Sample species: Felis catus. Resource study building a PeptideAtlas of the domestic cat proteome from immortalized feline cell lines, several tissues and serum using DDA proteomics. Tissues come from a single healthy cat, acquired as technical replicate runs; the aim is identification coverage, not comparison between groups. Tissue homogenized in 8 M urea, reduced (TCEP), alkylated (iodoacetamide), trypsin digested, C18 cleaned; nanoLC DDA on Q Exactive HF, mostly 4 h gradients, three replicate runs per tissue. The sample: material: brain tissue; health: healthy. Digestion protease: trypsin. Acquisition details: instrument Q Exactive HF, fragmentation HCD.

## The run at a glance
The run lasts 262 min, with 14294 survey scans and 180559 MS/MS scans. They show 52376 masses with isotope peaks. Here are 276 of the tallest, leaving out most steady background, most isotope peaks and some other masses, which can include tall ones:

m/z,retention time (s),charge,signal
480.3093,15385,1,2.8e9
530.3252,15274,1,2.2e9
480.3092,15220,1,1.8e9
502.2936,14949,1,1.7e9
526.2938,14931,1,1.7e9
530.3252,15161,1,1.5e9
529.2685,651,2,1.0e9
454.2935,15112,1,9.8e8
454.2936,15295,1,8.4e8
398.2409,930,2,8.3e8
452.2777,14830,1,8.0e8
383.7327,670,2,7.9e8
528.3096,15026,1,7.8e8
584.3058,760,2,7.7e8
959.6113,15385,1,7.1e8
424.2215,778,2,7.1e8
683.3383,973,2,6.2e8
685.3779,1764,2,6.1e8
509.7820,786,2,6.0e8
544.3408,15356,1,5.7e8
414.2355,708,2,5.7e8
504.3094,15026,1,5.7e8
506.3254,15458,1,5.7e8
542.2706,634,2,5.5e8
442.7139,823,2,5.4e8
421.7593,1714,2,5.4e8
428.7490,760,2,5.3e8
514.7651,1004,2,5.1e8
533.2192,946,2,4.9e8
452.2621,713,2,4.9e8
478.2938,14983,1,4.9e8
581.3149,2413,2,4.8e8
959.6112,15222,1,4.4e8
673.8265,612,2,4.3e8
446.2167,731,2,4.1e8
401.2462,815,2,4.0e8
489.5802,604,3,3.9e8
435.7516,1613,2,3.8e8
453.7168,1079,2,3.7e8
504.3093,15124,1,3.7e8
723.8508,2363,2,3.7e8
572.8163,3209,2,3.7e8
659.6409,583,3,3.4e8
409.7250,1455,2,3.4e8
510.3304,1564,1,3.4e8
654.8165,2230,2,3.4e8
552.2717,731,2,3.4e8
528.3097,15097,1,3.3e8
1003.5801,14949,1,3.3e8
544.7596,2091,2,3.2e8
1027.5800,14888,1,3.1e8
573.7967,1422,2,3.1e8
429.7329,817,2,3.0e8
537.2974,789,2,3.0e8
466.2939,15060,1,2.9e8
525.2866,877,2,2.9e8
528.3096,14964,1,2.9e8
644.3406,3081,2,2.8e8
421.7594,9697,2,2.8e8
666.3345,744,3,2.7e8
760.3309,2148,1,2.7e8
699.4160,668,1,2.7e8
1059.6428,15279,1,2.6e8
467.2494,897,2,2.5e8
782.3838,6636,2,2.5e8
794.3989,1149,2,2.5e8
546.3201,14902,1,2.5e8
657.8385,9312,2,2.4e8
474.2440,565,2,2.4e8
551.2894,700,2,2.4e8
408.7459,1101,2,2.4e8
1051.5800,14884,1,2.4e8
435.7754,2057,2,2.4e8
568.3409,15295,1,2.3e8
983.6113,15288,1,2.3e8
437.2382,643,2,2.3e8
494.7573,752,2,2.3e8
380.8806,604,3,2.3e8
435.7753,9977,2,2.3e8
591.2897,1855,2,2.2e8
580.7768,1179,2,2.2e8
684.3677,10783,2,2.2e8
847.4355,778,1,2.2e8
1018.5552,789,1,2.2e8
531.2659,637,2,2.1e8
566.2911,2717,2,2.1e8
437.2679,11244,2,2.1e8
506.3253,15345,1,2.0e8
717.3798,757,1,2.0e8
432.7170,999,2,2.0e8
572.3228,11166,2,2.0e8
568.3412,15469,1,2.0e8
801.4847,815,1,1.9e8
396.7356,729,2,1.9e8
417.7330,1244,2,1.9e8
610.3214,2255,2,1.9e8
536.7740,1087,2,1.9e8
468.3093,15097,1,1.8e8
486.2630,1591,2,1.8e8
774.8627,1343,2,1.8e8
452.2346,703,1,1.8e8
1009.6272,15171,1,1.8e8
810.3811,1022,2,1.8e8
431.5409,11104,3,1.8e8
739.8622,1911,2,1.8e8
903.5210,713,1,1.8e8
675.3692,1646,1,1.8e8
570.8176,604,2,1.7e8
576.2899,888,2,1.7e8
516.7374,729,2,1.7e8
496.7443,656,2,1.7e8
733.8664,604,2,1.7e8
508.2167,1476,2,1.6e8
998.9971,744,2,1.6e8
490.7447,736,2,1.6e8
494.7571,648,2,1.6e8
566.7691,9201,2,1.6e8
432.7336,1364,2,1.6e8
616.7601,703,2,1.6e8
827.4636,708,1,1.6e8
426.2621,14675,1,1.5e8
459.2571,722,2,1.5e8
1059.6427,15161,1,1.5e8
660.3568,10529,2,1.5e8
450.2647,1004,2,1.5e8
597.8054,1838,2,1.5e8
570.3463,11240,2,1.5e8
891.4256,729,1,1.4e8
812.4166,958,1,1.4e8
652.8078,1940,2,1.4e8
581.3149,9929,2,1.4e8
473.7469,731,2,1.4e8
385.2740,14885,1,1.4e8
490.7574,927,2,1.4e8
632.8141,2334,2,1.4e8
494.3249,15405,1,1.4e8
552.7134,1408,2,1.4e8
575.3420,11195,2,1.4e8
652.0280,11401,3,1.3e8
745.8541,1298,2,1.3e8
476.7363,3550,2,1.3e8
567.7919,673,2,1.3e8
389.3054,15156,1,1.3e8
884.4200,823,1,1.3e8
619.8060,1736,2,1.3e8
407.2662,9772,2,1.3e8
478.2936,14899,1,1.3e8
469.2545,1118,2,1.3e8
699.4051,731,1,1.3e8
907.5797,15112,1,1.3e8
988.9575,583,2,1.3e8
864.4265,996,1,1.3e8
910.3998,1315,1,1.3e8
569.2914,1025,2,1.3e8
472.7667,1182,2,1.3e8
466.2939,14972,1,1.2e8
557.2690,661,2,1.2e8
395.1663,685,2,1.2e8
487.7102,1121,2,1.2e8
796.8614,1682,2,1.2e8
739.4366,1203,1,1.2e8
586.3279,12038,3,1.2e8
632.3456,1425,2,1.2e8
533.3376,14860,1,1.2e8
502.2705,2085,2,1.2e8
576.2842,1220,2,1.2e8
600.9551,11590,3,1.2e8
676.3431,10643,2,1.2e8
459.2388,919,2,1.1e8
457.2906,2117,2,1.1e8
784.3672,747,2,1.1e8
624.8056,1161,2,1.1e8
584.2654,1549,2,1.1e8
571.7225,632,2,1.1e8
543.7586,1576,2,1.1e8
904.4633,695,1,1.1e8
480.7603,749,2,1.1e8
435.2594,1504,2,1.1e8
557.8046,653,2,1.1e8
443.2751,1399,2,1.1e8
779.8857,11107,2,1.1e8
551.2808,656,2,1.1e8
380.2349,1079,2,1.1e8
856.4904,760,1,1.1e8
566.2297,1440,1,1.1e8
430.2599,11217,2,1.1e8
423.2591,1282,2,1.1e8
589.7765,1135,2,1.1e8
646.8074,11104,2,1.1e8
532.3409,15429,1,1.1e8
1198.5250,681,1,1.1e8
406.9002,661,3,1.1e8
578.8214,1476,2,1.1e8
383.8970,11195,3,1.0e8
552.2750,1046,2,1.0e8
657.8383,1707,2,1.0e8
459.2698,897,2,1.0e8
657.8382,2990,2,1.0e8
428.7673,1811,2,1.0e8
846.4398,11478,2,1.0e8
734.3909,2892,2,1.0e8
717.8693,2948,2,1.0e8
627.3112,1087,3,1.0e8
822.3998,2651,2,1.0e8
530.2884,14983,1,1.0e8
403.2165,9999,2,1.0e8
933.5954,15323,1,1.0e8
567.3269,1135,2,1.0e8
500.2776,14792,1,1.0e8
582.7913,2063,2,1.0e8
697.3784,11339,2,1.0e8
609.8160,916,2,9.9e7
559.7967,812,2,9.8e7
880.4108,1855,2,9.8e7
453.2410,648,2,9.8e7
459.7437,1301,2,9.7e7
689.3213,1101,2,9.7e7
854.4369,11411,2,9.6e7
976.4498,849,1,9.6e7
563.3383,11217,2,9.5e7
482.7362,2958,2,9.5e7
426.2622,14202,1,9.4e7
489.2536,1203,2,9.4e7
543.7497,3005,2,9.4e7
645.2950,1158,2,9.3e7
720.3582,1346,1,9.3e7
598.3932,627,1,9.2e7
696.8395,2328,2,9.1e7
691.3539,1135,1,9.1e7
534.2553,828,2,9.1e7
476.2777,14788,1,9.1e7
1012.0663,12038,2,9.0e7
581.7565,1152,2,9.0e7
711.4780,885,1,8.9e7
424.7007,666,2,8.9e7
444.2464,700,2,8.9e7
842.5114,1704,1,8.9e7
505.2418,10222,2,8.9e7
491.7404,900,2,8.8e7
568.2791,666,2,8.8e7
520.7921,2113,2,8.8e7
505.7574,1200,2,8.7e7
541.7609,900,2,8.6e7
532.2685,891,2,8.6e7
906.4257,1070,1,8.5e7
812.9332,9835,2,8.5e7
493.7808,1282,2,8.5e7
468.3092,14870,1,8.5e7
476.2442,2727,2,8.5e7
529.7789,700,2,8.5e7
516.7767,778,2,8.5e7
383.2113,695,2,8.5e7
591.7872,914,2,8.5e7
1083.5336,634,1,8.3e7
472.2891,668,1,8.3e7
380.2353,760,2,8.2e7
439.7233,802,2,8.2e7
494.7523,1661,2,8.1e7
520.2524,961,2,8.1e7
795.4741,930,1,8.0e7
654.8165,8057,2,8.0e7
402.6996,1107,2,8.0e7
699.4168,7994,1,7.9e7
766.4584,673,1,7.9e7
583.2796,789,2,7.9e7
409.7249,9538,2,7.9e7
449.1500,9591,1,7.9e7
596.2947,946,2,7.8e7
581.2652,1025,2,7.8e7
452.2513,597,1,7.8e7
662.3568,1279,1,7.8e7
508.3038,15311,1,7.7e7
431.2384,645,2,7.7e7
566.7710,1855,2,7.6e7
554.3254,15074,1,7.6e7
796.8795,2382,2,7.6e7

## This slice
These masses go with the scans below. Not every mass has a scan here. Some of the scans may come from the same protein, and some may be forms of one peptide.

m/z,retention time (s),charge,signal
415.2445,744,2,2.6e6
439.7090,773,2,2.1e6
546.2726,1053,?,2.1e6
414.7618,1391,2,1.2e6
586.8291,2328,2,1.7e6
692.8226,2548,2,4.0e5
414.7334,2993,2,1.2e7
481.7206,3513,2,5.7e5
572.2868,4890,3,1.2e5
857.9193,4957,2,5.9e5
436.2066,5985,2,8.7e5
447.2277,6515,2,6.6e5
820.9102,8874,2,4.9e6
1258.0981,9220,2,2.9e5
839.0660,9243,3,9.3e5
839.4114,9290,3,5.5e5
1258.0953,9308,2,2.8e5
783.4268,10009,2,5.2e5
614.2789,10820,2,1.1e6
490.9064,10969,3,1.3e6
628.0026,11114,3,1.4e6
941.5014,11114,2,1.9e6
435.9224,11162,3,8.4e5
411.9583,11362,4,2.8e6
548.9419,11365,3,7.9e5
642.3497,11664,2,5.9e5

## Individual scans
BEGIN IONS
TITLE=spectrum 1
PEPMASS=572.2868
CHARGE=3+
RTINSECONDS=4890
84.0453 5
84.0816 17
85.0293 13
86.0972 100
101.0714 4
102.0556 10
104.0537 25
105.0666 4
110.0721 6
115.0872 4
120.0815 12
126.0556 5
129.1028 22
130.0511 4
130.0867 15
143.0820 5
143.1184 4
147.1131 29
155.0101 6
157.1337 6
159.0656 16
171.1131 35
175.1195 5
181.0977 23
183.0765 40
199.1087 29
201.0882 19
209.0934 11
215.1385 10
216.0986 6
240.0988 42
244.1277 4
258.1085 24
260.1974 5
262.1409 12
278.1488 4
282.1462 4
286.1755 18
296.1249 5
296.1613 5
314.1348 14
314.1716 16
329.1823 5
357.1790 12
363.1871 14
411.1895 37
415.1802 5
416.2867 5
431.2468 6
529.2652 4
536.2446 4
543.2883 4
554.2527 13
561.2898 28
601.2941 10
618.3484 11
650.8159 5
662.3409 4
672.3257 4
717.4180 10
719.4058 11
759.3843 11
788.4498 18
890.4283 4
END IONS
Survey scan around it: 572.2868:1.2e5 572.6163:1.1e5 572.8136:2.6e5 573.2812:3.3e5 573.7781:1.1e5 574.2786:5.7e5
Matched peaks:
imm K-NH3 84.0816
imm L/I 86.0972
a1 102.0556
imm M 104.0537
y1-H2O 129.1028
b1 130.0511
y1-NH3 130.0867
y1 147.1131
TP-CO internal 171.1131
TP-H2O internal 181.0977
b2-H2O 183.0765
TP internal 199.1087
b2 201.0882
LT internal 215.1385
y2-H2O 244.1277
y2 262.1409
a3 286.1755
PTD-H2O internal 296.1249
b3-H2O 296.1613
PTD internal 314.1348
b3 314.1716
y3 363.1871
PPTD internal 411.1895
y15(3+) 529.2652
y5 561.2898
y12(2+) 650.8159
y6 662.3409
y7 759.3843
y8 890.4283
Leading candidate: [+42.0106]-SALTPPTDMPTPTTDK
Confidence: 99%
From: RUN and FYVE domain containing 3 (RUFY3, A0ABI7X9X4)

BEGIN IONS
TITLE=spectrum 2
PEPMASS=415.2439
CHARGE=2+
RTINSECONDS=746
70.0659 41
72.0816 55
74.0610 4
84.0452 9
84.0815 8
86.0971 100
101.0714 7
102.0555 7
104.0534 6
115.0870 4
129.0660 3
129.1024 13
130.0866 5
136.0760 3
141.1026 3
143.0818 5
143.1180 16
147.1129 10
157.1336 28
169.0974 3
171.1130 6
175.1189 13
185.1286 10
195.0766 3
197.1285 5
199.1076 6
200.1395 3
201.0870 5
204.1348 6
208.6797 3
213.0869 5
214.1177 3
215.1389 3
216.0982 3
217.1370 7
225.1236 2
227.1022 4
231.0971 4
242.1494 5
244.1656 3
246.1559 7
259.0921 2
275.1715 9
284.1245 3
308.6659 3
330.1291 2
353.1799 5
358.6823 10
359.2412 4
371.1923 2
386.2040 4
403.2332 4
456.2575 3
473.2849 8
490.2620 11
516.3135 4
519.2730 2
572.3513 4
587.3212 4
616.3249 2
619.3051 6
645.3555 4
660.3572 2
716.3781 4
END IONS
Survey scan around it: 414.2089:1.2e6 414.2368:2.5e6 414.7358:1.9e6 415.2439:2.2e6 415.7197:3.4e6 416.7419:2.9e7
Matched peaks:
imm E-H2O 84.0452
imm K-NH3 84.0815
imm L/I 86.0971
imm Q 101.0714
imm E 102.0555
y1-H2O 129.1024
y1-NH3 130.0866
y1 147.1129
a2 157.1336
b2 185.1286
y2 204.1348
y3 275.1715
ELQ-H2O internal 353.1799
ELQ internal 371.1923
y4-NH3 386.2040
y4 403.2332
y5 516.3135
y6 645.3555
Leading candidate: LAELQAGK
Confidence: 99%
From: Glucosidase 2 subunit beta (PRKCSH, A0ABI7ZR54)

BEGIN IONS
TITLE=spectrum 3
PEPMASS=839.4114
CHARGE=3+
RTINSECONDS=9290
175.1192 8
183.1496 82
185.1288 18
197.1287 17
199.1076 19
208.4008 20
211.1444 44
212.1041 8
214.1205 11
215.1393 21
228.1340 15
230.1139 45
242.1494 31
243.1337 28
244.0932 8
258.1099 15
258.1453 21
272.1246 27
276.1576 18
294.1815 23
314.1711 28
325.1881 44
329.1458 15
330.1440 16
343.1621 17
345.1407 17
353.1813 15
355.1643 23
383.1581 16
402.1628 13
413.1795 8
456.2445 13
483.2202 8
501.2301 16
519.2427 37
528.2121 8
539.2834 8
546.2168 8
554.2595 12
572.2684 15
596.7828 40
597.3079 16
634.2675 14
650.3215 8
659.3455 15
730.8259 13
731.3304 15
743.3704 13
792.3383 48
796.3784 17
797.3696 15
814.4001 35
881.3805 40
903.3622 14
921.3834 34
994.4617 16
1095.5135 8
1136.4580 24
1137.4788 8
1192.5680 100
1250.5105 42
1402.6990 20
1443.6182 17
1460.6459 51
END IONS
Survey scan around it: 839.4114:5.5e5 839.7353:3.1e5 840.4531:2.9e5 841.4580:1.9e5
Matched peaks:
b2-H2O 212.1041
GVA internal 228.1340
b2 230.1139
y2-H2O 258.1453
DGV internal 272.1246
y2 276.1576
ALE internal 314.1711
PLN internal 325.1881
NSQ internal 330.1440
DGVA internal 343.1621
b3 345.1407
b4 402.1628
b5-H2O 483.2202
b5 501.2301
y4 519.2427
b6-H2O 554.2595
b6 572.2684
y5 634.2675
y13(2+) 730.8259
y13(2+) isotope 731.3304
y7 792.3383
b8-H2O 796.3784
b8-NH3 797.3696
b8 814.4001
y8-H2O 903.3622
y8 921.3834
y10 1136.4580
y11 1250.5105
y13-NH3 1443.6182
y13 1460.6459
Leading candidate: TQDGVALEIQPLNSQEGTDNEEK selected as M+1
Confidence: 98%
From: Calcium-transporting ATPase (ATP2B4, A0ABI7YTN8)

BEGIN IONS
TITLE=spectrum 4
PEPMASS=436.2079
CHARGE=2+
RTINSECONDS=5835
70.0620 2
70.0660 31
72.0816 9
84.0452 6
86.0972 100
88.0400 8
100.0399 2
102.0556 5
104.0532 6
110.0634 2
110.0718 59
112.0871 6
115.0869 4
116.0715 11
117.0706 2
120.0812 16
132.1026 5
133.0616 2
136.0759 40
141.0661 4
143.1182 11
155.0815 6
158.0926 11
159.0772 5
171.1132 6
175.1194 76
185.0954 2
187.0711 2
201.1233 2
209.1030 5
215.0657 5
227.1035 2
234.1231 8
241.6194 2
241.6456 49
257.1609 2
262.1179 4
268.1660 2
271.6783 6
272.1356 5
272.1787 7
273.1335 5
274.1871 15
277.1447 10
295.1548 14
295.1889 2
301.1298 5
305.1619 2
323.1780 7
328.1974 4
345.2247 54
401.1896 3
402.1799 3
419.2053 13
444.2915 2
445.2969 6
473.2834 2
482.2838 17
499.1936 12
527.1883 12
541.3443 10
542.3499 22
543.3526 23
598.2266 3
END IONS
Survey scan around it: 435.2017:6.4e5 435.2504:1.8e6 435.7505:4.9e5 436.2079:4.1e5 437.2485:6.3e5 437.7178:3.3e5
Matched peaks:
imm V 72.0816
a1 84.0452
imm D 88.0400
imm H 110.0718
imm R-NH3 112.0871
imm Y 136.0759
AV-CO internal 143.1182
y1-NH3 158.0926
AV internal 171.1132
y1 175.1194
HA internal 209.1030
y4(2+) 241.6456
y2-NH3 257.1609
YH-CO internal 273.1335
y2 274.1871
YH internal 301.1298
y5(2+) 323.1780
y3-NH3 328.1974
y3 345.2247
y4 482.2838
a4 499.1936
b4 527.1883
b5 598.2266
Leading candidate: [-17.0265]-QDYHAVR
Confidence: 99%
From: Calcium-transporting ATPase (ATP2B4, A0ABI7YTN8)

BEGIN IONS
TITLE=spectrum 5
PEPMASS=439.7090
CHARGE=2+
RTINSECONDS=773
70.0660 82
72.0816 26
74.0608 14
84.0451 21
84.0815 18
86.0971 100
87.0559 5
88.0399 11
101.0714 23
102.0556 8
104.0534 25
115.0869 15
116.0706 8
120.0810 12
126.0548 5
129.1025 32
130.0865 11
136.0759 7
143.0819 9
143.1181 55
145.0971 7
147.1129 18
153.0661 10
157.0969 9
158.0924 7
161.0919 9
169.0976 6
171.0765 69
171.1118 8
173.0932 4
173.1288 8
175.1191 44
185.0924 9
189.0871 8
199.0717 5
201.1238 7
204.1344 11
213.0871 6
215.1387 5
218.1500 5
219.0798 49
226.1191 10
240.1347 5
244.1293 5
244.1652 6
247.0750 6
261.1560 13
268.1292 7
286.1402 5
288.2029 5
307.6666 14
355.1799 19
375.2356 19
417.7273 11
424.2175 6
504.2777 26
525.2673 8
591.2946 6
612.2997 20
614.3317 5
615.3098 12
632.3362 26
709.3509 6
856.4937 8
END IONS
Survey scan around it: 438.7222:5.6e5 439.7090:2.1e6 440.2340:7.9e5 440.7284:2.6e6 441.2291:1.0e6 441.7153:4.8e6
Matched peaks:
imm E-H2O 84.0451
imm L/I 86.0971
a1 88.0399
imm Q 101.0714
imm E 102.0556
imm M 104.0534
y1-NH3 158.0924
y1 175.1191
a2 219.0798
y4-NH3(2+) 244.1293
b2 247.0750
y2 288.2029
y5-H2O(2+) 307.6666
y3 375.2356
y4 504.2777
y5-H2O 614.3317
y5-NH3 615.3098
y5 632.3362
Leading candidate: DMQESIR
Confidence: 90%
From: Glucosidase 2 subunit beta (PRKCSH, A0ABI7ZR54)

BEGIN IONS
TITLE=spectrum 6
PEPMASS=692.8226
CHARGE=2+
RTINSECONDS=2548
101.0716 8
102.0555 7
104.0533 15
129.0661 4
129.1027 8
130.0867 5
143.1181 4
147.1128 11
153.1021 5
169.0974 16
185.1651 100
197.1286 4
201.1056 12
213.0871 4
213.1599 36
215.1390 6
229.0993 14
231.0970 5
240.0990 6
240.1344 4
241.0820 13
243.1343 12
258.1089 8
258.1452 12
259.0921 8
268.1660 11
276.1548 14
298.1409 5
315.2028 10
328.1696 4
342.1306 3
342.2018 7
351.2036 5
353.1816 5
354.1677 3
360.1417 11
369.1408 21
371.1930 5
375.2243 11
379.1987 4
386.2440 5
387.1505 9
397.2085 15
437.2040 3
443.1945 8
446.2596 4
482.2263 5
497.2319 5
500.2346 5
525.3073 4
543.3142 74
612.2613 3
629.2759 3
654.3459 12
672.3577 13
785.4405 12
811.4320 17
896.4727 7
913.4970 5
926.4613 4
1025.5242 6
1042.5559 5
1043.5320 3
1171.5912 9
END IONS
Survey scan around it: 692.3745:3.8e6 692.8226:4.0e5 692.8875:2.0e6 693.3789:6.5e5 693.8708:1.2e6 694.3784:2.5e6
Matched peaks:
imm Q 101.0716
imm E 102.0555
imm M 104.0533
y1-H2O 129.1027
y1-NH3 130.0867
y1 147.1128
a2 201.1056
b2 229.0993
y3 315.2028
b3-H2O 342.1306
b3 360.1417
y4 386.2440
y8-H2O(2+) 397.2085
y8 811.4320
y9 926.4613
y10 1025.5242
Leading candidate: MPMVDPEAQAPAK
Confidence: 90%
From: Muscarinic acetylcholine receptor (CHRM1, A0ABI8A9C0)
Likely also present: VIEEQLEPAVEK (2+), giving b2 213.1599, y2 276.1548, b3 342.2018, y3 375.2243, y4 446.2596, y5 543.3142, y6 672.3577, y7 785.4405, y8 913.4970, y10 1171.5912

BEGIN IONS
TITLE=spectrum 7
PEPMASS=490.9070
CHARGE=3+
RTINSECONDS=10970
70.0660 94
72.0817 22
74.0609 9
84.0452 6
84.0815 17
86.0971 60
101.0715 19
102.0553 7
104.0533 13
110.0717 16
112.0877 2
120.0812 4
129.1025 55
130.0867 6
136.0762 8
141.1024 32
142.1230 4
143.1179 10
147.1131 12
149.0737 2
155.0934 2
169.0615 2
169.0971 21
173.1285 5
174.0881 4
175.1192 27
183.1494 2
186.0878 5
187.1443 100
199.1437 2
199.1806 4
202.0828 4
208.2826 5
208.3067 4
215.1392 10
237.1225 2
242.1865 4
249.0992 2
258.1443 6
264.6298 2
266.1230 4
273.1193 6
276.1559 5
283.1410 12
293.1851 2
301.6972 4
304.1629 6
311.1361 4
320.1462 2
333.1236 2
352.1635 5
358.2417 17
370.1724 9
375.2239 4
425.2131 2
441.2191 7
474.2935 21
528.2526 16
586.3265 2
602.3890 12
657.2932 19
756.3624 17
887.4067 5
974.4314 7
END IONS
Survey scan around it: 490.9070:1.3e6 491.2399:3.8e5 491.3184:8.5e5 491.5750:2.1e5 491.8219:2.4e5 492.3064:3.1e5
Matched peaks:
imm P 70.0660
imm V 72.0817
a1 74.0609
imm E-H2O 84.0452
imm L/I 86.0971
imm E 102.0553
imm M 104.0533
imm H 110.0717
imm R-NH3 112.0877
PA-CO internal 141.1024
PA internal 169.0971
NS-CO internal 174.0881
y1 175.1192
AN internal 186.0878
a2 187.1443
NS internal 202.0828
b2 215.1392
y4(2+) 264.6298
ANS internal 273.1193
PAN internal 283.1410
y2 304.1629
y5-H2O(2+) 320.1462
NSM internal 333.1236
y6-NH3(2+) 370.1724
y3 441.2191
y4 528.2526
y5 657.2932
y6 756.3624
y7 887.4067
y8 974.4314
Leading candidate: TLPANSMVESHER
Confidence: 99%
From: Calcium-transporting ATPase (ATP2B4, A0ABI7YTN8)

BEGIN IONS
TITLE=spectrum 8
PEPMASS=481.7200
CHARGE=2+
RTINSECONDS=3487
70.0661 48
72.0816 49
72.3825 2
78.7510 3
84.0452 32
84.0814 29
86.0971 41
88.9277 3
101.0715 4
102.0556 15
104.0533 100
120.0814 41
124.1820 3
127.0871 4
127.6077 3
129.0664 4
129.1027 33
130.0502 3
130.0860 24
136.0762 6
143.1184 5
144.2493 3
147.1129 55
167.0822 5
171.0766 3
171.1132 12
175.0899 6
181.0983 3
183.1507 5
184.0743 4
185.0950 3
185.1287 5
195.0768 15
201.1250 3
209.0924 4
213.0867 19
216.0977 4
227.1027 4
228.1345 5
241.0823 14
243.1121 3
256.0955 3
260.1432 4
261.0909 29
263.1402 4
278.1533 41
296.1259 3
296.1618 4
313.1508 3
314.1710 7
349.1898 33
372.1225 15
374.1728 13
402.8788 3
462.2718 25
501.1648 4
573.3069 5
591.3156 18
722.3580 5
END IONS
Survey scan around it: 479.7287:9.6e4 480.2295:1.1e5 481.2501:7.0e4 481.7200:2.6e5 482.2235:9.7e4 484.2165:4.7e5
Matched peaks:
a1 84.0452
imm K-NH3 84.0814
imm L/I 86.0971
imm Q 101.0715
imm E 102.0556
imm M 104.0533
y1-H2O 129.1027
y1-NH3 130.0860
y1 147.1129
LA internal 185.1287
a2 213.0867
b2 241.0823
y2-H2O 260.1432
EM internal 261.0909
y2 278.1533
y5(2+) 296.1618
ELA internal 314.1710
y3 349.1898
b3 372.1225
MEL internal 374.1728
y4 462.2718
b4 501.1648
y5-H2O 573.3069
y5 591.3156
y6 722.3580
Leading candidate: [-17.0265]-QEMELAMK
Confidence: 99%
From: RUN and FYVE domain containing 3 (RUFY3, A0ABI7X9X4)

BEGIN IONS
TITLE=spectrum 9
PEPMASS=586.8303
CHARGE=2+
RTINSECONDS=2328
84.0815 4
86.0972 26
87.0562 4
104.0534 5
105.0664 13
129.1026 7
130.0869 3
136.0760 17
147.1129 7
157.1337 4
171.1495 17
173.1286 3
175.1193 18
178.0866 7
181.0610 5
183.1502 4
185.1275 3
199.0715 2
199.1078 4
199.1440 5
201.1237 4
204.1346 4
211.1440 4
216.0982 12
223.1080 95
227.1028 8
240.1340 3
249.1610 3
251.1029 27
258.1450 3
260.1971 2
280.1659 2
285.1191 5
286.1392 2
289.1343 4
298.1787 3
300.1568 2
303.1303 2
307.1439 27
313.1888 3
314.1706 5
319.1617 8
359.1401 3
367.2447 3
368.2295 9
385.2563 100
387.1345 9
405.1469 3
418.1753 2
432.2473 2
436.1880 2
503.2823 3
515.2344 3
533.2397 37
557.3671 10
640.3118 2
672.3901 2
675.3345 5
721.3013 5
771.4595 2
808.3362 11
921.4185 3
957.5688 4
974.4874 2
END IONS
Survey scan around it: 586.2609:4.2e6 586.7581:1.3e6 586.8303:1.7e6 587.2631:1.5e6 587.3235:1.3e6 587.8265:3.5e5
Matched peaks:
imm K-NH3 84.0815
imm L/I 86.0972
y1-H2O 129.1026
y1-NH3 130.0869
y1 147.1129
b2-NH3 199.0715
b2 216.0982
y2 260.1971
b3-H2O 285.1191
b3 303.1303
y5 557.3671
y6 672.3901
y7 771.4595
y9 957.5688
Leading candidate: SQSVVDPTVLK
Confidence: 90%
From: Clavesin-2 (CLVS2, A0ABI7XA57)
Likely also present: SYLSGMPEC[+57.0215]K (2+), giving b2 251.1029, y2 307.1439, y3 436.1880, y4 533.2397, y6 721.3013, y7 808.3362, y8 921.4185

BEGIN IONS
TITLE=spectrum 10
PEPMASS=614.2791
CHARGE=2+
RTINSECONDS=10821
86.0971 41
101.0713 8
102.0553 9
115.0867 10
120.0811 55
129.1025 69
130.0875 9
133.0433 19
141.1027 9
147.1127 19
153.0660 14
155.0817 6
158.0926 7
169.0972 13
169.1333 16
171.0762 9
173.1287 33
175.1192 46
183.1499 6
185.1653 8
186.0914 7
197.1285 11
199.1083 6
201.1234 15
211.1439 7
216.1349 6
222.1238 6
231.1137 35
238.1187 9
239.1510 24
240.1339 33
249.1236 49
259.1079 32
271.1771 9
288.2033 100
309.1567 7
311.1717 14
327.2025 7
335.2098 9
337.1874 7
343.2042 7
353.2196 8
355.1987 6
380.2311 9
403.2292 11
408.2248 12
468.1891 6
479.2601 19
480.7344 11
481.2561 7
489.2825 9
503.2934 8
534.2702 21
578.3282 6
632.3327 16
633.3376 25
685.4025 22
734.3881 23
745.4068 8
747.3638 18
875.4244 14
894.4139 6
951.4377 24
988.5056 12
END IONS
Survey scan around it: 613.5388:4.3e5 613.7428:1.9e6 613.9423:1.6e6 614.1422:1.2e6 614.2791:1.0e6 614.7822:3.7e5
Matched peaks:
imm L/I 86.0971
a1 102.0553
imm F 120.0811
imm C(cam) 133.0433
y1-NH3 158.0926
TV-CO internal 173.1287
y1 175.1192
TV internal 201.1234
VM internal 231.1137
a2 249.1236
b2-H2O 259.1079
y2-NH3 271.1771
y2 288.2033
y3 403.2292
y4 534.2702
y5 633.3376
y6 734.3881
y7 894.4139
y8 951.4377
Leading candidate: EFGC[+57.0215]TVMDLR
Confidence: 99%
From: Calcium-transporting ATPase (ATP2B4, A0ABI7YTN8)

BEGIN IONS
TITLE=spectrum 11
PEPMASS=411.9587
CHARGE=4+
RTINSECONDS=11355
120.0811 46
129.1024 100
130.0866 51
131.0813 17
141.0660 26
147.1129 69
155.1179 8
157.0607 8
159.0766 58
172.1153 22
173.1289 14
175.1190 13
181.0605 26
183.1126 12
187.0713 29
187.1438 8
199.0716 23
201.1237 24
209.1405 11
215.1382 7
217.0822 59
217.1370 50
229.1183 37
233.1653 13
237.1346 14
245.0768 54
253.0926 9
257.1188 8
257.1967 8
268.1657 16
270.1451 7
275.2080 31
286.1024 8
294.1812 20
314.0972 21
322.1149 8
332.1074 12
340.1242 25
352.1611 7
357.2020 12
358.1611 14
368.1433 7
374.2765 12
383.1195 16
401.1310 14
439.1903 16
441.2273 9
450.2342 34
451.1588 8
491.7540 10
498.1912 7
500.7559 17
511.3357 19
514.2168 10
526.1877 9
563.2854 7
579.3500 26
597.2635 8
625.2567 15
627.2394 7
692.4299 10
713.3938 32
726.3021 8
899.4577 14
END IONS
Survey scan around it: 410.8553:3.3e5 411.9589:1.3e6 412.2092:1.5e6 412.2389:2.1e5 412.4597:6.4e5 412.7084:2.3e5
Matched peaks:
y1-H2O 129.1024
y1-NH3 130.0866
y1 147.1129
a2 201.1237
b2 229.1183
y2-H2O 257.1967
y2 275.2080
DES-H2O internal 314.0972
SDH-H2O internal 322.1149
DES internal 332.1074
SDH internal 340.1242
DHV internal 352.1611
y6(2+) 357.2020
b3 358.1611
y3 374.2765
SDHV internal 439.1903
y8-H2O(2+) 441.2273
y8(2+) 450.2342
y9-H2O(2+) 491.7540
y9(2+) 500.7559
y4 511.3357
b5-H2O 514.2168
y6 713.3938
y8 899.4577
Leading candidate: IDESSLTGESDHVKK
Confidence: 99%
From: Calcium-transporting ATPase (ATP2B4, A0ABI7YTN8)

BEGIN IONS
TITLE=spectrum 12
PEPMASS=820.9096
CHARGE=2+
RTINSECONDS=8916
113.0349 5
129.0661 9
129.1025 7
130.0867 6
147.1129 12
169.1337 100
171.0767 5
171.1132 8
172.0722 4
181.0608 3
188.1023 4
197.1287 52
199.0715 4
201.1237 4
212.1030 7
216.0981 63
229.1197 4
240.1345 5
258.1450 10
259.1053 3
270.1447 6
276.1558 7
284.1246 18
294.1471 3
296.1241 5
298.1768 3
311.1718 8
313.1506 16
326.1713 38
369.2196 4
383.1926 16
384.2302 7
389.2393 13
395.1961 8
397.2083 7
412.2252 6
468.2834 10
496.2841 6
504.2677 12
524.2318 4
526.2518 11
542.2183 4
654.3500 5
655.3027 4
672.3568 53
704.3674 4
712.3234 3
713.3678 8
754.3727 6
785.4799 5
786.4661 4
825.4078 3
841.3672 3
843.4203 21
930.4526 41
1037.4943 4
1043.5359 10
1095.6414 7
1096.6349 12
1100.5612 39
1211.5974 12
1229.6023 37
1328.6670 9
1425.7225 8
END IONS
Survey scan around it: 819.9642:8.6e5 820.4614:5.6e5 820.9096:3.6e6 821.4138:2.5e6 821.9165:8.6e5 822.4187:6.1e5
Matched peaks:
y1-H2O 129.1025
y1-NH3 130.0867
y1 147.1129
PV-CO internal 169.1337
GL internal 171.1132
GN internal 172.0722
a2 188.1023
PV internal 197.1287
b2-NH3 199.0715
LS internal 201.1237
NP internal 212.1030
b2 216.0981
VE internal 229.1197
y2-H2O 258.1450
SGN internal 259.1053
y2 276.1558
PAD internal 284.1246
b3-NH3 296.1241
NPV internal 311.1718
b3 313.1506
PVE internal 326.1713
PVEG internal 383.1926
y3 389.2393
b4-NH3 395.1961
PADL internal 397.2083
y4 504.2677
b5-NH3 524.2318
PADLE internal 526.2518
y6-H2O 654.3500
y6 672.3568
y14(2+) 713.3678
y8-H2O 825.4078
y8 843.4203
y9 930.4526
y10 1043.5359
y11 1100.5612
y12-H2O 1211.5974
y12 1229.6023
y13 1328.6670
y14 1425.7225
Leading candidate: TNPVEGLSGNPADLEK
Confidence: 99%
From: Calcium-transporting ATPase (ATP2B4, A0ABI7YTN8)

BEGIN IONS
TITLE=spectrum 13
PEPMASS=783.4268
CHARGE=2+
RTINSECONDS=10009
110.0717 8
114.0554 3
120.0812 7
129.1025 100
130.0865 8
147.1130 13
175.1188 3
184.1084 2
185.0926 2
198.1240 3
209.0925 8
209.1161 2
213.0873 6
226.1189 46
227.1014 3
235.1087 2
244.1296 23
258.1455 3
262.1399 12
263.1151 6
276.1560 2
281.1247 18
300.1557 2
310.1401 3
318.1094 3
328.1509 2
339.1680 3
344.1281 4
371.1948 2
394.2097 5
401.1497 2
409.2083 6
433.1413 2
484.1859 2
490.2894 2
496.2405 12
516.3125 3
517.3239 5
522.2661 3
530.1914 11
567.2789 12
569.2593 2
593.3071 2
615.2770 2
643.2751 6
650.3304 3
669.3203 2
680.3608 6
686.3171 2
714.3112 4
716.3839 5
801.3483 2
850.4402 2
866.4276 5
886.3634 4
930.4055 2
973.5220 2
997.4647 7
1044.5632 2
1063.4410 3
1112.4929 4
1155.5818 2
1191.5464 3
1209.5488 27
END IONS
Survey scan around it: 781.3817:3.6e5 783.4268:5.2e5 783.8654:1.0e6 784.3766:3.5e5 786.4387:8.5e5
Matched peaks:
imm H 110.0717
y1-H2O 129.1025
y1-NH3 130.0865
y1 147.1130
y2-H2O 258.1455
b2-H2O 263.1151
y2 276.1560
b2 281.1247
b3 394.2097
y4 490.2894
b4 522.2661
b5 593.3071
b6 650.3304
y6 716.3839
b8 850.4402
y9 973.5220
y10 1044.5632
y11-NH3 1155.5818
Leading candidate: [+42.0106]-THLQAGLSPETLEK
Confidence: 80%
Could also be: [+42.0106]-THLQAGLSPETIEK (10%)
Leucine and isoleucine cannot be told apart here.
From: Clavesin-2 (CLVS2, A0ABI7XA57)

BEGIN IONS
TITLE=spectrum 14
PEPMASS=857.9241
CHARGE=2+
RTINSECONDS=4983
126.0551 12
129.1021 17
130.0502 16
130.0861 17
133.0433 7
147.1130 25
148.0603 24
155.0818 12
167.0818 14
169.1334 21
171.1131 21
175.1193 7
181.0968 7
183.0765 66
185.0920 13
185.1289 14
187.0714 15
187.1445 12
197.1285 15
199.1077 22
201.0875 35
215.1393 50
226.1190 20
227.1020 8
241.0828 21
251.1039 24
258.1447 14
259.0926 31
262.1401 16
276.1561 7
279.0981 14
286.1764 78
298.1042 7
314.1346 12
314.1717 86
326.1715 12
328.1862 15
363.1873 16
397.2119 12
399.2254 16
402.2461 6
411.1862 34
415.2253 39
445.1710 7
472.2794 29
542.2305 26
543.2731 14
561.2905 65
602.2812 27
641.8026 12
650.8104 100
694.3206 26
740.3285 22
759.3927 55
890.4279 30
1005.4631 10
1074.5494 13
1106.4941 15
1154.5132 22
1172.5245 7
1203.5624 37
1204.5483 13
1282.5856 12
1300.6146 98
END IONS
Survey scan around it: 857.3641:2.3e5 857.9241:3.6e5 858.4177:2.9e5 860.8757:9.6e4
The same neutral mass as scan 1, at another charge, but 2 min later. The peaks in common include that scan's b3, y1, y2, y3, y5, y7, y8 and y12(2+).
Matched peaks:
y1-H2O 129.1021
b1 130.0502
y1-NH3 130.0861
y1 147.1130
TP-CO internal 171.1131
TP-H2O internal 181.0968
b2-H2O 183.0765
AL internal 185.1289
LT-CO internal 187.1445
LT-H2O internal 197.1285
TP internal 199.1077
b2 201.0875
LT internal 215.1393
y2 262.1401
a3 286.1764
PTD internal 314.1346
b3 314.1717
y3 363.1873
b4-H2O 397.2119
PPTD internal 411.1862
b4 415.2253
PPTDM internal 542.2305
y5-H2O 543.2731
y5 561.2905
y11(2+) 602.2812
y12-H2O(2+) 641.8026
y12(2+) 650.8104
y7 759.3927
y8 890.4279
y9 1005.4631
y10 1106.4941
y11 1203.5624
y12-H2O 1282.5856
y12 1300.6146
Leading candidate: [+42.0106]-SALTPPTDMPTPTTDK
Confidence: 99%
From: RUN and FYVE domain containing 3 (RUFY3, A0ABI7X9X4)

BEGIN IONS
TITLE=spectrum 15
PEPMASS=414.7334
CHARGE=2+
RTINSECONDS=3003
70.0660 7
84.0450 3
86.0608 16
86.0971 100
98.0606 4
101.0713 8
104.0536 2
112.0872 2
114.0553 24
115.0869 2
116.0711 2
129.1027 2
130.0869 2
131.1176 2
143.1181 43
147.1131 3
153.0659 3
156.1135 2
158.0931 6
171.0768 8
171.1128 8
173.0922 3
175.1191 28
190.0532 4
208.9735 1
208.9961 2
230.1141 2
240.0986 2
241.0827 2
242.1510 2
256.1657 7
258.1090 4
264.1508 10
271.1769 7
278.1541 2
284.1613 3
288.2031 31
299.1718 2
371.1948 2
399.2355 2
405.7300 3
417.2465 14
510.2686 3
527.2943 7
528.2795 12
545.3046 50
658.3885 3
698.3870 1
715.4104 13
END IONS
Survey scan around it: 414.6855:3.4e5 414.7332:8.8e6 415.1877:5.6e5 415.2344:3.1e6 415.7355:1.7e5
Matched peaks:
imm E-H2O 84.0450
a1 86.0608
imm L/I 86.0971
imm Q 101.0713
imm R-NH3 112.0872
b1 114.0553
GL-CO internal 143.1181
b2-H2O 153.0659
y1-NH3 158.0931
b2 171.0768
GL internal 171.1128
y1 175.1191
QE-CO internal 230.1141
QE-H2O internal 240.0986
LQ internal 242.1510
a3 256.1657
QE internal 258.1090
y4-H2O(2+) 264.1508
y2-NH3 271.1769
b3 284.1613
y2 288.2031
GLQ internal 299.1718
LQE internal 371.1948
y3-H2O 399.2355
precursor-H2O(2+) 405.7300
y3 417.2465
y4-H2O 527.2943
y4-NH3 528.2795
y4 545.3046
y5 658.3885
y6-NH3 698.3870
y6 715.4104
Leading candidate: [+42.0106]-AGLQELR
Confidence: 99%
From: NDRG family member 4 (NDRG4, A0ABI7W211)

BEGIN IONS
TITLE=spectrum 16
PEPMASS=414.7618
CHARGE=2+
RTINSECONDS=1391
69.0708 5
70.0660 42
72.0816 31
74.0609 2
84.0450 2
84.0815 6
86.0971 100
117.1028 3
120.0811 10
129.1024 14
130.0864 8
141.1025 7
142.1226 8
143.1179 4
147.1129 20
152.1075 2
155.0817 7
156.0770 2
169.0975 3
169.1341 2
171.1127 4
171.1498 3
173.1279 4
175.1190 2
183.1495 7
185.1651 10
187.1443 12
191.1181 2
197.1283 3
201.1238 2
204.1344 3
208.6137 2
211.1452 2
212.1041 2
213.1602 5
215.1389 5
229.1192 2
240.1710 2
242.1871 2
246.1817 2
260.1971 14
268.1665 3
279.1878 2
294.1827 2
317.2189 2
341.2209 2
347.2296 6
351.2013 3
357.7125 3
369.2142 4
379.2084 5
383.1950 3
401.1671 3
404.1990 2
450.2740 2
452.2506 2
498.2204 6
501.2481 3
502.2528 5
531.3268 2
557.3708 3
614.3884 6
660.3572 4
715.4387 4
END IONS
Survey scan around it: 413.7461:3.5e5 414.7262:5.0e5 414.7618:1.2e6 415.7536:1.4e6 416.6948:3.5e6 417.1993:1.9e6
Matched peaks:
imm P 70.0660
imm V 72.0816
imm T 74.0609
imm K-NH3 84.0815
imm L/I 86.0971
y1-H2O 129.1024
y1-NH3 130.0864
y1 147.1129
GP internal 155.0817
TV-CO internal 173.1279
PI-CO internal 183.1495
a2 187.1443
b2-H2O 197.1283
TV internal 201.1238
PI internal 211.1452
b2 215.1389
y2 246.1817
GPI internal 268.1665
y5(2+) 279.1878
a4 341.2209
y3 347.2296
b4-H2O 351.2013
b4 369.2142
y5 557.3708
y6 614.3884
y7 715.4387
Leading candidate: ITGPITVK
Confidence: 99%
From: Olfactomedin-like domain-containing protein (OLFM3, A0ABI7XNT2)

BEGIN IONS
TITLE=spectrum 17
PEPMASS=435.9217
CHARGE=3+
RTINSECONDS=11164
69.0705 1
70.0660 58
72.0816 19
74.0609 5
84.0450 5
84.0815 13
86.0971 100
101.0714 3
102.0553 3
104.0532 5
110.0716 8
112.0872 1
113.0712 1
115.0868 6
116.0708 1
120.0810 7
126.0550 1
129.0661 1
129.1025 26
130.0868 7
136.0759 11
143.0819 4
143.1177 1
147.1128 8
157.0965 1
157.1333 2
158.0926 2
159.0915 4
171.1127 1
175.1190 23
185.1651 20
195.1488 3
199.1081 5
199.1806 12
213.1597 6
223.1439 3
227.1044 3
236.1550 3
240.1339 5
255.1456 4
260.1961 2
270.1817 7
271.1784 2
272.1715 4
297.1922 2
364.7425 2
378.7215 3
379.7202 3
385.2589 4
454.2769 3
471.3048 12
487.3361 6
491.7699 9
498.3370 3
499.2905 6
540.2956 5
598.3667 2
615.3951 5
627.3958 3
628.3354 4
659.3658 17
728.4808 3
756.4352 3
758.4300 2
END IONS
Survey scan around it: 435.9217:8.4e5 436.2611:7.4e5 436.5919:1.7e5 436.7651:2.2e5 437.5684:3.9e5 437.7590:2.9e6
Matched peaks:
imm P 70.0660
imm E-H2O 84.0450
imm K-NH3 84.0815
imm L/I 86.0971
imm E 102.0553
imm R-NH3 112.0872
GL-CO internal 143.1177
y1-NH3 158.0926
GL internal 171.1127
y1 175.1190
PE-CO internal 199.1081
a2 199.1806
PE internal 227.1044
y2-NH3 255.1456
y2 272.1715
y7(2+) 378.7215
y3 385.2589
y9(2+) 491.7699
y10(2+) 540.2956
y6 628.3354
y7 756.4352
Leading candidate: ILPPEKEGGLPR
Confidence: 99%
From: Calcium-transporting ATPase (ATP2B4, A0ABI7YTN8)
Likely also present: LVGMPAKR (2+), giving b2 213.1597, b3 270.1817, y4 471.3048, y6 659.3658, y7 758.4300

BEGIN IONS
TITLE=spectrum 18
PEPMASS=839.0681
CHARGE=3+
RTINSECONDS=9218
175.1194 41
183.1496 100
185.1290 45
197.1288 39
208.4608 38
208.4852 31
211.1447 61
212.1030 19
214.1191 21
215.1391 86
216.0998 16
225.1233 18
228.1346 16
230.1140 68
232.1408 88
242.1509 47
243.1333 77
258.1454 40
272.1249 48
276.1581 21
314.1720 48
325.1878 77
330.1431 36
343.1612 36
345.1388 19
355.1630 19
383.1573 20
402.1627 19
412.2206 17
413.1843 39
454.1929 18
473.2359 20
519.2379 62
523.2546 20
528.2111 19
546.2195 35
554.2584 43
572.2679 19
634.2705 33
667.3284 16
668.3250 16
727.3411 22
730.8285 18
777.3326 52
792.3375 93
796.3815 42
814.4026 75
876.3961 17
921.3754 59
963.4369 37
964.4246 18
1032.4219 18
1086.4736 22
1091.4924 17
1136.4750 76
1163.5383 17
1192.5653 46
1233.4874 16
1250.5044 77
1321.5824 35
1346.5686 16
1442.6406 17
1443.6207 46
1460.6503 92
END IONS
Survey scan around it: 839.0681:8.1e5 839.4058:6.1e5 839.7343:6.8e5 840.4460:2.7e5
Matched peaks:
PL-CO internal 183.1496
AL internal 185.1290
PL internal 211.1447
b2-H2O 212.1030
SQ internal 216.0998
LN internal 228.1346
b2 230.1140
IQ internal 242.1509
y2-H2O 258.1454
DGV internal 272.1249
y2 276.1581
ALE internal 314.1720
PLN internal 325.1878
NSQ internal 330.1431
DGVA internal 343.1612
b3 345.1388
b4 402.1627
PLNS internal 412.2206
y4 519.2379
b6-H2O 554.2584
b6 572.2679
y5 634.2705
b7-H2O 667.3284
b7-NH3 668.3250
y13(2+) 730.8285
y7 792.3375
b8-H2O 796.3815
b8 814.4026
y8 921.3754
y9-NH3 1032.4219
y10 1136.4750
y11-NH3 1233.4874
y11 1250.5044
y12-NH3 1346.5686
y13-H2O 1442.6406
y13-NH3 1443.6207
y13 1460.6503
Leading candidate: TQDGVALEIQPLNSQEGTDNEEK
Confidence: 99%
From: Calcium-transporting ATPase (ATP2B4, A0ABI7YTN8)
Likely also present: EILGTAQSVGC[+57.0215]NVDGR (2+), giving y1 175.1194, y2 232.1408, b2 243.1333, y7 777.3326, y8 876.3961, y9 963.4369, y10 1091.4924

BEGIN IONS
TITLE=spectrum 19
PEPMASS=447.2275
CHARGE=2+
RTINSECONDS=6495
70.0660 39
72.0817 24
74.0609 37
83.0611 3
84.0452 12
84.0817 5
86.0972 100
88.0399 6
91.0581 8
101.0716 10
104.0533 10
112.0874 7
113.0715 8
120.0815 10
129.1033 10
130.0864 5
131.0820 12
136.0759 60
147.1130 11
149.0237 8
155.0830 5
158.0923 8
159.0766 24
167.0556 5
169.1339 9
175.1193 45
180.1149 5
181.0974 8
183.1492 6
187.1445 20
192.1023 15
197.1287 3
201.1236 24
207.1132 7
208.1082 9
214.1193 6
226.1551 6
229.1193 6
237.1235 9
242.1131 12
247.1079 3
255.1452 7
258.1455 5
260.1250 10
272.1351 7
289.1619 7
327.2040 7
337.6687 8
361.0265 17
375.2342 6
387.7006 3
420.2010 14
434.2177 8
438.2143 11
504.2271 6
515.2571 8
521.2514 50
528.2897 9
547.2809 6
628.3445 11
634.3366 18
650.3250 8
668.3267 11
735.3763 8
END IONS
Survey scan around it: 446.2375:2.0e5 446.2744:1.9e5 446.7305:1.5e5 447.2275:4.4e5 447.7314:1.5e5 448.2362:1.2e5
Matched peaks:
a1 74.0609
imm L/I 86.0972
imm M 104.0533
imm R-NH3 112.0874
a2 131.0820
y1-NH3 158.0923
b2 159.0766
y1 175.1193
b3-H2O 242.1131
b3 260.1250
y2-NH3 272.1351
y2 289.1619
y7-H2O(2+) 387.7006
y3 420.2010
y4-NH3 504.2271
y4 521.2514
y5 634.3366
y6 735.3763
Leading candidate: TGTLTMNR
Confidence: 99%
From: Calcium-transporting ATPase (ATP2B4, A0ABI7YTN8)

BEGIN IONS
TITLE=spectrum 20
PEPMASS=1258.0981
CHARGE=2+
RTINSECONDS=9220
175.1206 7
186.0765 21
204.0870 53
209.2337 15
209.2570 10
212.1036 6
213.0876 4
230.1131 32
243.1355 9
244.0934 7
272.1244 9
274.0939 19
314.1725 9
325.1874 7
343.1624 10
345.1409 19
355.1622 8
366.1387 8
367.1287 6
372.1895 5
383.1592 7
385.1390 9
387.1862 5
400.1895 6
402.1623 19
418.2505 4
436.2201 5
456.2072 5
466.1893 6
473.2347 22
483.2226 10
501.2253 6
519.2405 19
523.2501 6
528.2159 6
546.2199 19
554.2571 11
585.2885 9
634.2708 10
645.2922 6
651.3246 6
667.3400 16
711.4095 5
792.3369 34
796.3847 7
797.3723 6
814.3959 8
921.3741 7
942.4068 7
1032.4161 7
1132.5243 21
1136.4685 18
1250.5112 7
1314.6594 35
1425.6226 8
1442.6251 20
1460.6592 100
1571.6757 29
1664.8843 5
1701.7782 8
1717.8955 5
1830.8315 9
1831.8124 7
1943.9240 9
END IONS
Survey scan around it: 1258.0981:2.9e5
Same neutral mass as scan 18, at another charge and at about the same time. Shared peaks include that scan's b8, y4, y5, y7, y8, y10, y11 and y13.
Matched peaks:
b2-H2O 212.1036
b2-NH3 213.0876
b2 230.1131
LE internal 243.1355
QD internal 244.0934
DGV internal 272.1244
ALE internal 314.1725
PLN internal 325.1874
DGVA internal 343.1624
b3 345.1409
b4-NH3 385.1390
y3-H2O 387.1862
b4 402.1623
a5 473.2347
b5-H2O 483.2226
b5 501.2253
y4 519.2405
b6-H2O 554.2571
y5 634.2708
b7-H2O 667.3400
y7 792.3369
b8-H2O 796.3847
b8-NH3 797.3723
b8 814.3959
y8 921.3741
y9-NH3 1032.4161
y10 1136.4685
y11 1250.5112
y13-H2O 1442.6251
y13 1460.6592
y14-NH3 1571.6757
y15 1701.7782
y16 1830.8315
y17 1943.9240
Leading candidate: TQDGVALEIQPLNSQEGTDNEEK
Confidence: 99%
From: Calcium-transporting ATPase (ATP2B4, A0ABI7YTN8)

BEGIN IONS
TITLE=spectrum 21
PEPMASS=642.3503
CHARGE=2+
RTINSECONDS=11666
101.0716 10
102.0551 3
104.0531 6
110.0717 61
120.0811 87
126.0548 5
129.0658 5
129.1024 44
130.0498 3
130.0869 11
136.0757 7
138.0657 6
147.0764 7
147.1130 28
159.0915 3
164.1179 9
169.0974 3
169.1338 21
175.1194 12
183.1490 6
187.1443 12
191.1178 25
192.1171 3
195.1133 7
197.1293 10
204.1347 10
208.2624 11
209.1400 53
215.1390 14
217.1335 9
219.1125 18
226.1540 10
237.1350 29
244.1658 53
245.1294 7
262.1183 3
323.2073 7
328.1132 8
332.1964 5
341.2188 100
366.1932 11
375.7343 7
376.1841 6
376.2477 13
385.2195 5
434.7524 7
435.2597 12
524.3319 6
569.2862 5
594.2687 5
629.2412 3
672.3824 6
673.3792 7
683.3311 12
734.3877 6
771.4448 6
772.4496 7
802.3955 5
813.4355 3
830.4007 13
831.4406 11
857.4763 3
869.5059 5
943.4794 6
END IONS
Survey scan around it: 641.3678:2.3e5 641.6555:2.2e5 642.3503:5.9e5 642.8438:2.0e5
Matched peaks:
imm Q 101.0716
imm H 110.0717
imm F 120.0811
y1-H2O 129.1024
y1-NH3 130.0869
y1 147.1130
PP internal 195.1133
a2 209.1400
y2-H2O 226.1540
b2 237.1350
y2 244.1658
NF internal 262.1183
y3-H2O 323.2073
y3 341.2188
b3-H2O 366.1932
b5 569.2862
b6 683.3311
a7 802.3955
b7 830.4007
b8 943.4794
Leading candidate: HVFGQNFIPPK
Confidence: 99%
From: Calcium-transporting ATPase (ATP2B4, A0ABI7YTN8)

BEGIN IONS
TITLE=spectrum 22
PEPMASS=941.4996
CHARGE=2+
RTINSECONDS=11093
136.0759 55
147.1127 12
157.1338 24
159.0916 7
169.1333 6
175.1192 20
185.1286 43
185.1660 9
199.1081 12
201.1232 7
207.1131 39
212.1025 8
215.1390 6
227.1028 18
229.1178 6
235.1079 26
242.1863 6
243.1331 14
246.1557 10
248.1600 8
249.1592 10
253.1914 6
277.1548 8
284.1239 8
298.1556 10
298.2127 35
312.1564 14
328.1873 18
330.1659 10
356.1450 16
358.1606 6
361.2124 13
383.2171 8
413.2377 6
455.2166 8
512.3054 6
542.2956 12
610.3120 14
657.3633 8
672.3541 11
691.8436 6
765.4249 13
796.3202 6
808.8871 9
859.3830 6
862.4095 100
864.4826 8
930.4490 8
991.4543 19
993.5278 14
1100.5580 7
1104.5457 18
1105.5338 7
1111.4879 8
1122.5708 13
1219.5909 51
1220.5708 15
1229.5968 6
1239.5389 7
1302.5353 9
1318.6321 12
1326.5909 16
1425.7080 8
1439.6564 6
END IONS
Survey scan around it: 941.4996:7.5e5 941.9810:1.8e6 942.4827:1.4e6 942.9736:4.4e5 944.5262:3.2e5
Relative to scan 12, this peptide measures about 241.18 Da heavier. Shared peaks include scan 12's y1, y6, y9, y11, y12 and y14.
Matched peaks:
y1 147.1127
b2 242.1863
y6 672.3541
y9 930.4490
y11 1100.5580
y12 1229.5968
y14 1425.7080
Leading candidate: LKTNPVEGLSGNPADLEK
Confidence: 90%
From: Calcium-transporting ATPase (ATP2B4, A0ABI7YTN8)

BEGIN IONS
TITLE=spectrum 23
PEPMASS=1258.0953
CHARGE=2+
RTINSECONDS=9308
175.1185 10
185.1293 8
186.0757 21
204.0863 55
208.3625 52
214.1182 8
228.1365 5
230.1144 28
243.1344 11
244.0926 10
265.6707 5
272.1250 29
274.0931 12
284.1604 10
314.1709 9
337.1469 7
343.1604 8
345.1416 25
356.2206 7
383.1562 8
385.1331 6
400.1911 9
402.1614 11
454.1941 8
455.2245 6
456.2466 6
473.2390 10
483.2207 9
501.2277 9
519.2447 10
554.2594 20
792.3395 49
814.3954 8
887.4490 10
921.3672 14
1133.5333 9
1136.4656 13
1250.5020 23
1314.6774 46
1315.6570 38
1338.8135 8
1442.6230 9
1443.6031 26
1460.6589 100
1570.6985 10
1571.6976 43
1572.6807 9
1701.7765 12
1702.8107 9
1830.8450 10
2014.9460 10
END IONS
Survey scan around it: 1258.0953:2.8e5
The same precursor as scan 20. The peaks in common include that scan's y4, y7, y8, y10, y11, y13, y15 and y16.
Matched peaks:
AL internal 185.1293
LN internal 228.1365
b2 230.1144
LE internal 243.1344
QD internal 244.0926
DGV internal 272.1250
ALE internal 314.1709
DGVA internal 343.1604
b3 345.1416
LEI internal 356.2206
b4-NH3 385.1331
b4 402.1614
a5 473.2390
b5-H2O 483.2207
b5 501.2277
y4 519.2447
b6-H2O 554.2594
y7 792.3395
b8 814.3954
y8 921.3672
y10 1136.4656
y11 1250.5020
y13-H2O 1442.6230
y13-NH3 1443.6031
y13 1460.6589
y14-H2O 1570.6985
y14-NH3 1571.6976
y15 1701.7765
y16 1830.8450
y18 2014.9460
Leading candidate: TQDGVALEIQPLNSQEGTDNEEK
Confidence: 99%
From: Calcium-transporting ATPase (ATP2B4, A0ABI7YTN8)

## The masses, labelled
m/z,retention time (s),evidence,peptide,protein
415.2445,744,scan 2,LAELQAGK,PRKCSH
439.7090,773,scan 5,DMQESIR,PRKCSH
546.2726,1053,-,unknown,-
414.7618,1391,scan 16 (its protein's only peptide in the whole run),ITGPITVK,OLFM3 (rests on one peptide)
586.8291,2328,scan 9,SQSVVDPTVLK,CLVS2
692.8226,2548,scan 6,MPMVDPEAQAPAK,CHRM1
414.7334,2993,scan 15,[+42.0106]-AGLQELR,NDRG4
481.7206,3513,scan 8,[-17.0265]-QEMELAMK,RUFY3
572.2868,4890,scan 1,[+42.0106]-SALTPPTDMPTPTTDK,RUFY3
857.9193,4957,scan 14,[+42.0106]-SALTPPTDMPTPTTDK,RUFY3
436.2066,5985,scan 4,[-17.0265]-QDYHAVR,ATP2B4
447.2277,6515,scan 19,TGTLTMNR,ATP2B4
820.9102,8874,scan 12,TNPVEGLSGNPADLEK,ATP2B4
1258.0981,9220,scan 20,TQDGVALEIQPLNSQEGTDNEEK,ATP2B4
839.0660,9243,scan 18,TQDGVALEIQPLNSQEGTDNEEK,ATP2B4
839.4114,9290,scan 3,TQDGVALEIQPLNSQEGTDNEEK selected as M+1,ATP2B4
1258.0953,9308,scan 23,TQDGVALEIQPLNSQEGTDNEEK,ATP2B4
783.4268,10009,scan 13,[+42.0106]-THLQAGLSPETLEK (I or L uncertain),CLVS2
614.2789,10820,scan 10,EFGC[+57.0215]TVMDLR,ATP2B4
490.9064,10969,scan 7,TLPANSMVESHER,ATP2B4
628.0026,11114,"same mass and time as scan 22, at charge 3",LKTNPVEGLSGNPADLEK,ATP2B4
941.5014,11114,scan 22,LKTNPVEGLSGNPADLEK,ATP2B4
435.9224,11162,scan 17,ILPPEKEGGLPR,ATP2B4
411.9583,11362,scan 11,IDESSLTGESDHVKK,ATP2B4
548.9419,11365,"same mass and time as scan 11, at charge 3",IDESSLTGESDHVKK,ATP2B4
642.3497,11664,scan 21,HVFGQNFIPPK,ATP2B4

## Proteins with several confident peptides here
- Scans 1, 8 and 14: 2 peptides of RUN and FYVE domain containing 3 (RUFY3, A0ABI7X9X4). These scans cover residues 2-17 and 389-396 of its 655 residues.
- Scans 2 and 5: 2 peptides of Glucosidase 2 subunit beta (PRKCSH, A0ABI7ZR54). These scans cover residues 158-165 and 420-426 of its 562 residues.
- Scans 3, 4, 7, 10, 11, 12, 17, 18, 19, 20, 21, 22 and 23: 10 peptides of Calcium-transporting ATPase (ATP2B4, A0ABI7YTN8). These scans cover residues 8-30, 58-75, 78-88, 234-248, 315-337, 467-474, 518-529 and 548-554 of its 1171 residues.
- Scans 9 and 13: 2 peptides of Clavesin-2 (CLVS2, A0ABI7XA57). These scans cover residues 2-15 and 327-337 of its 354 residues.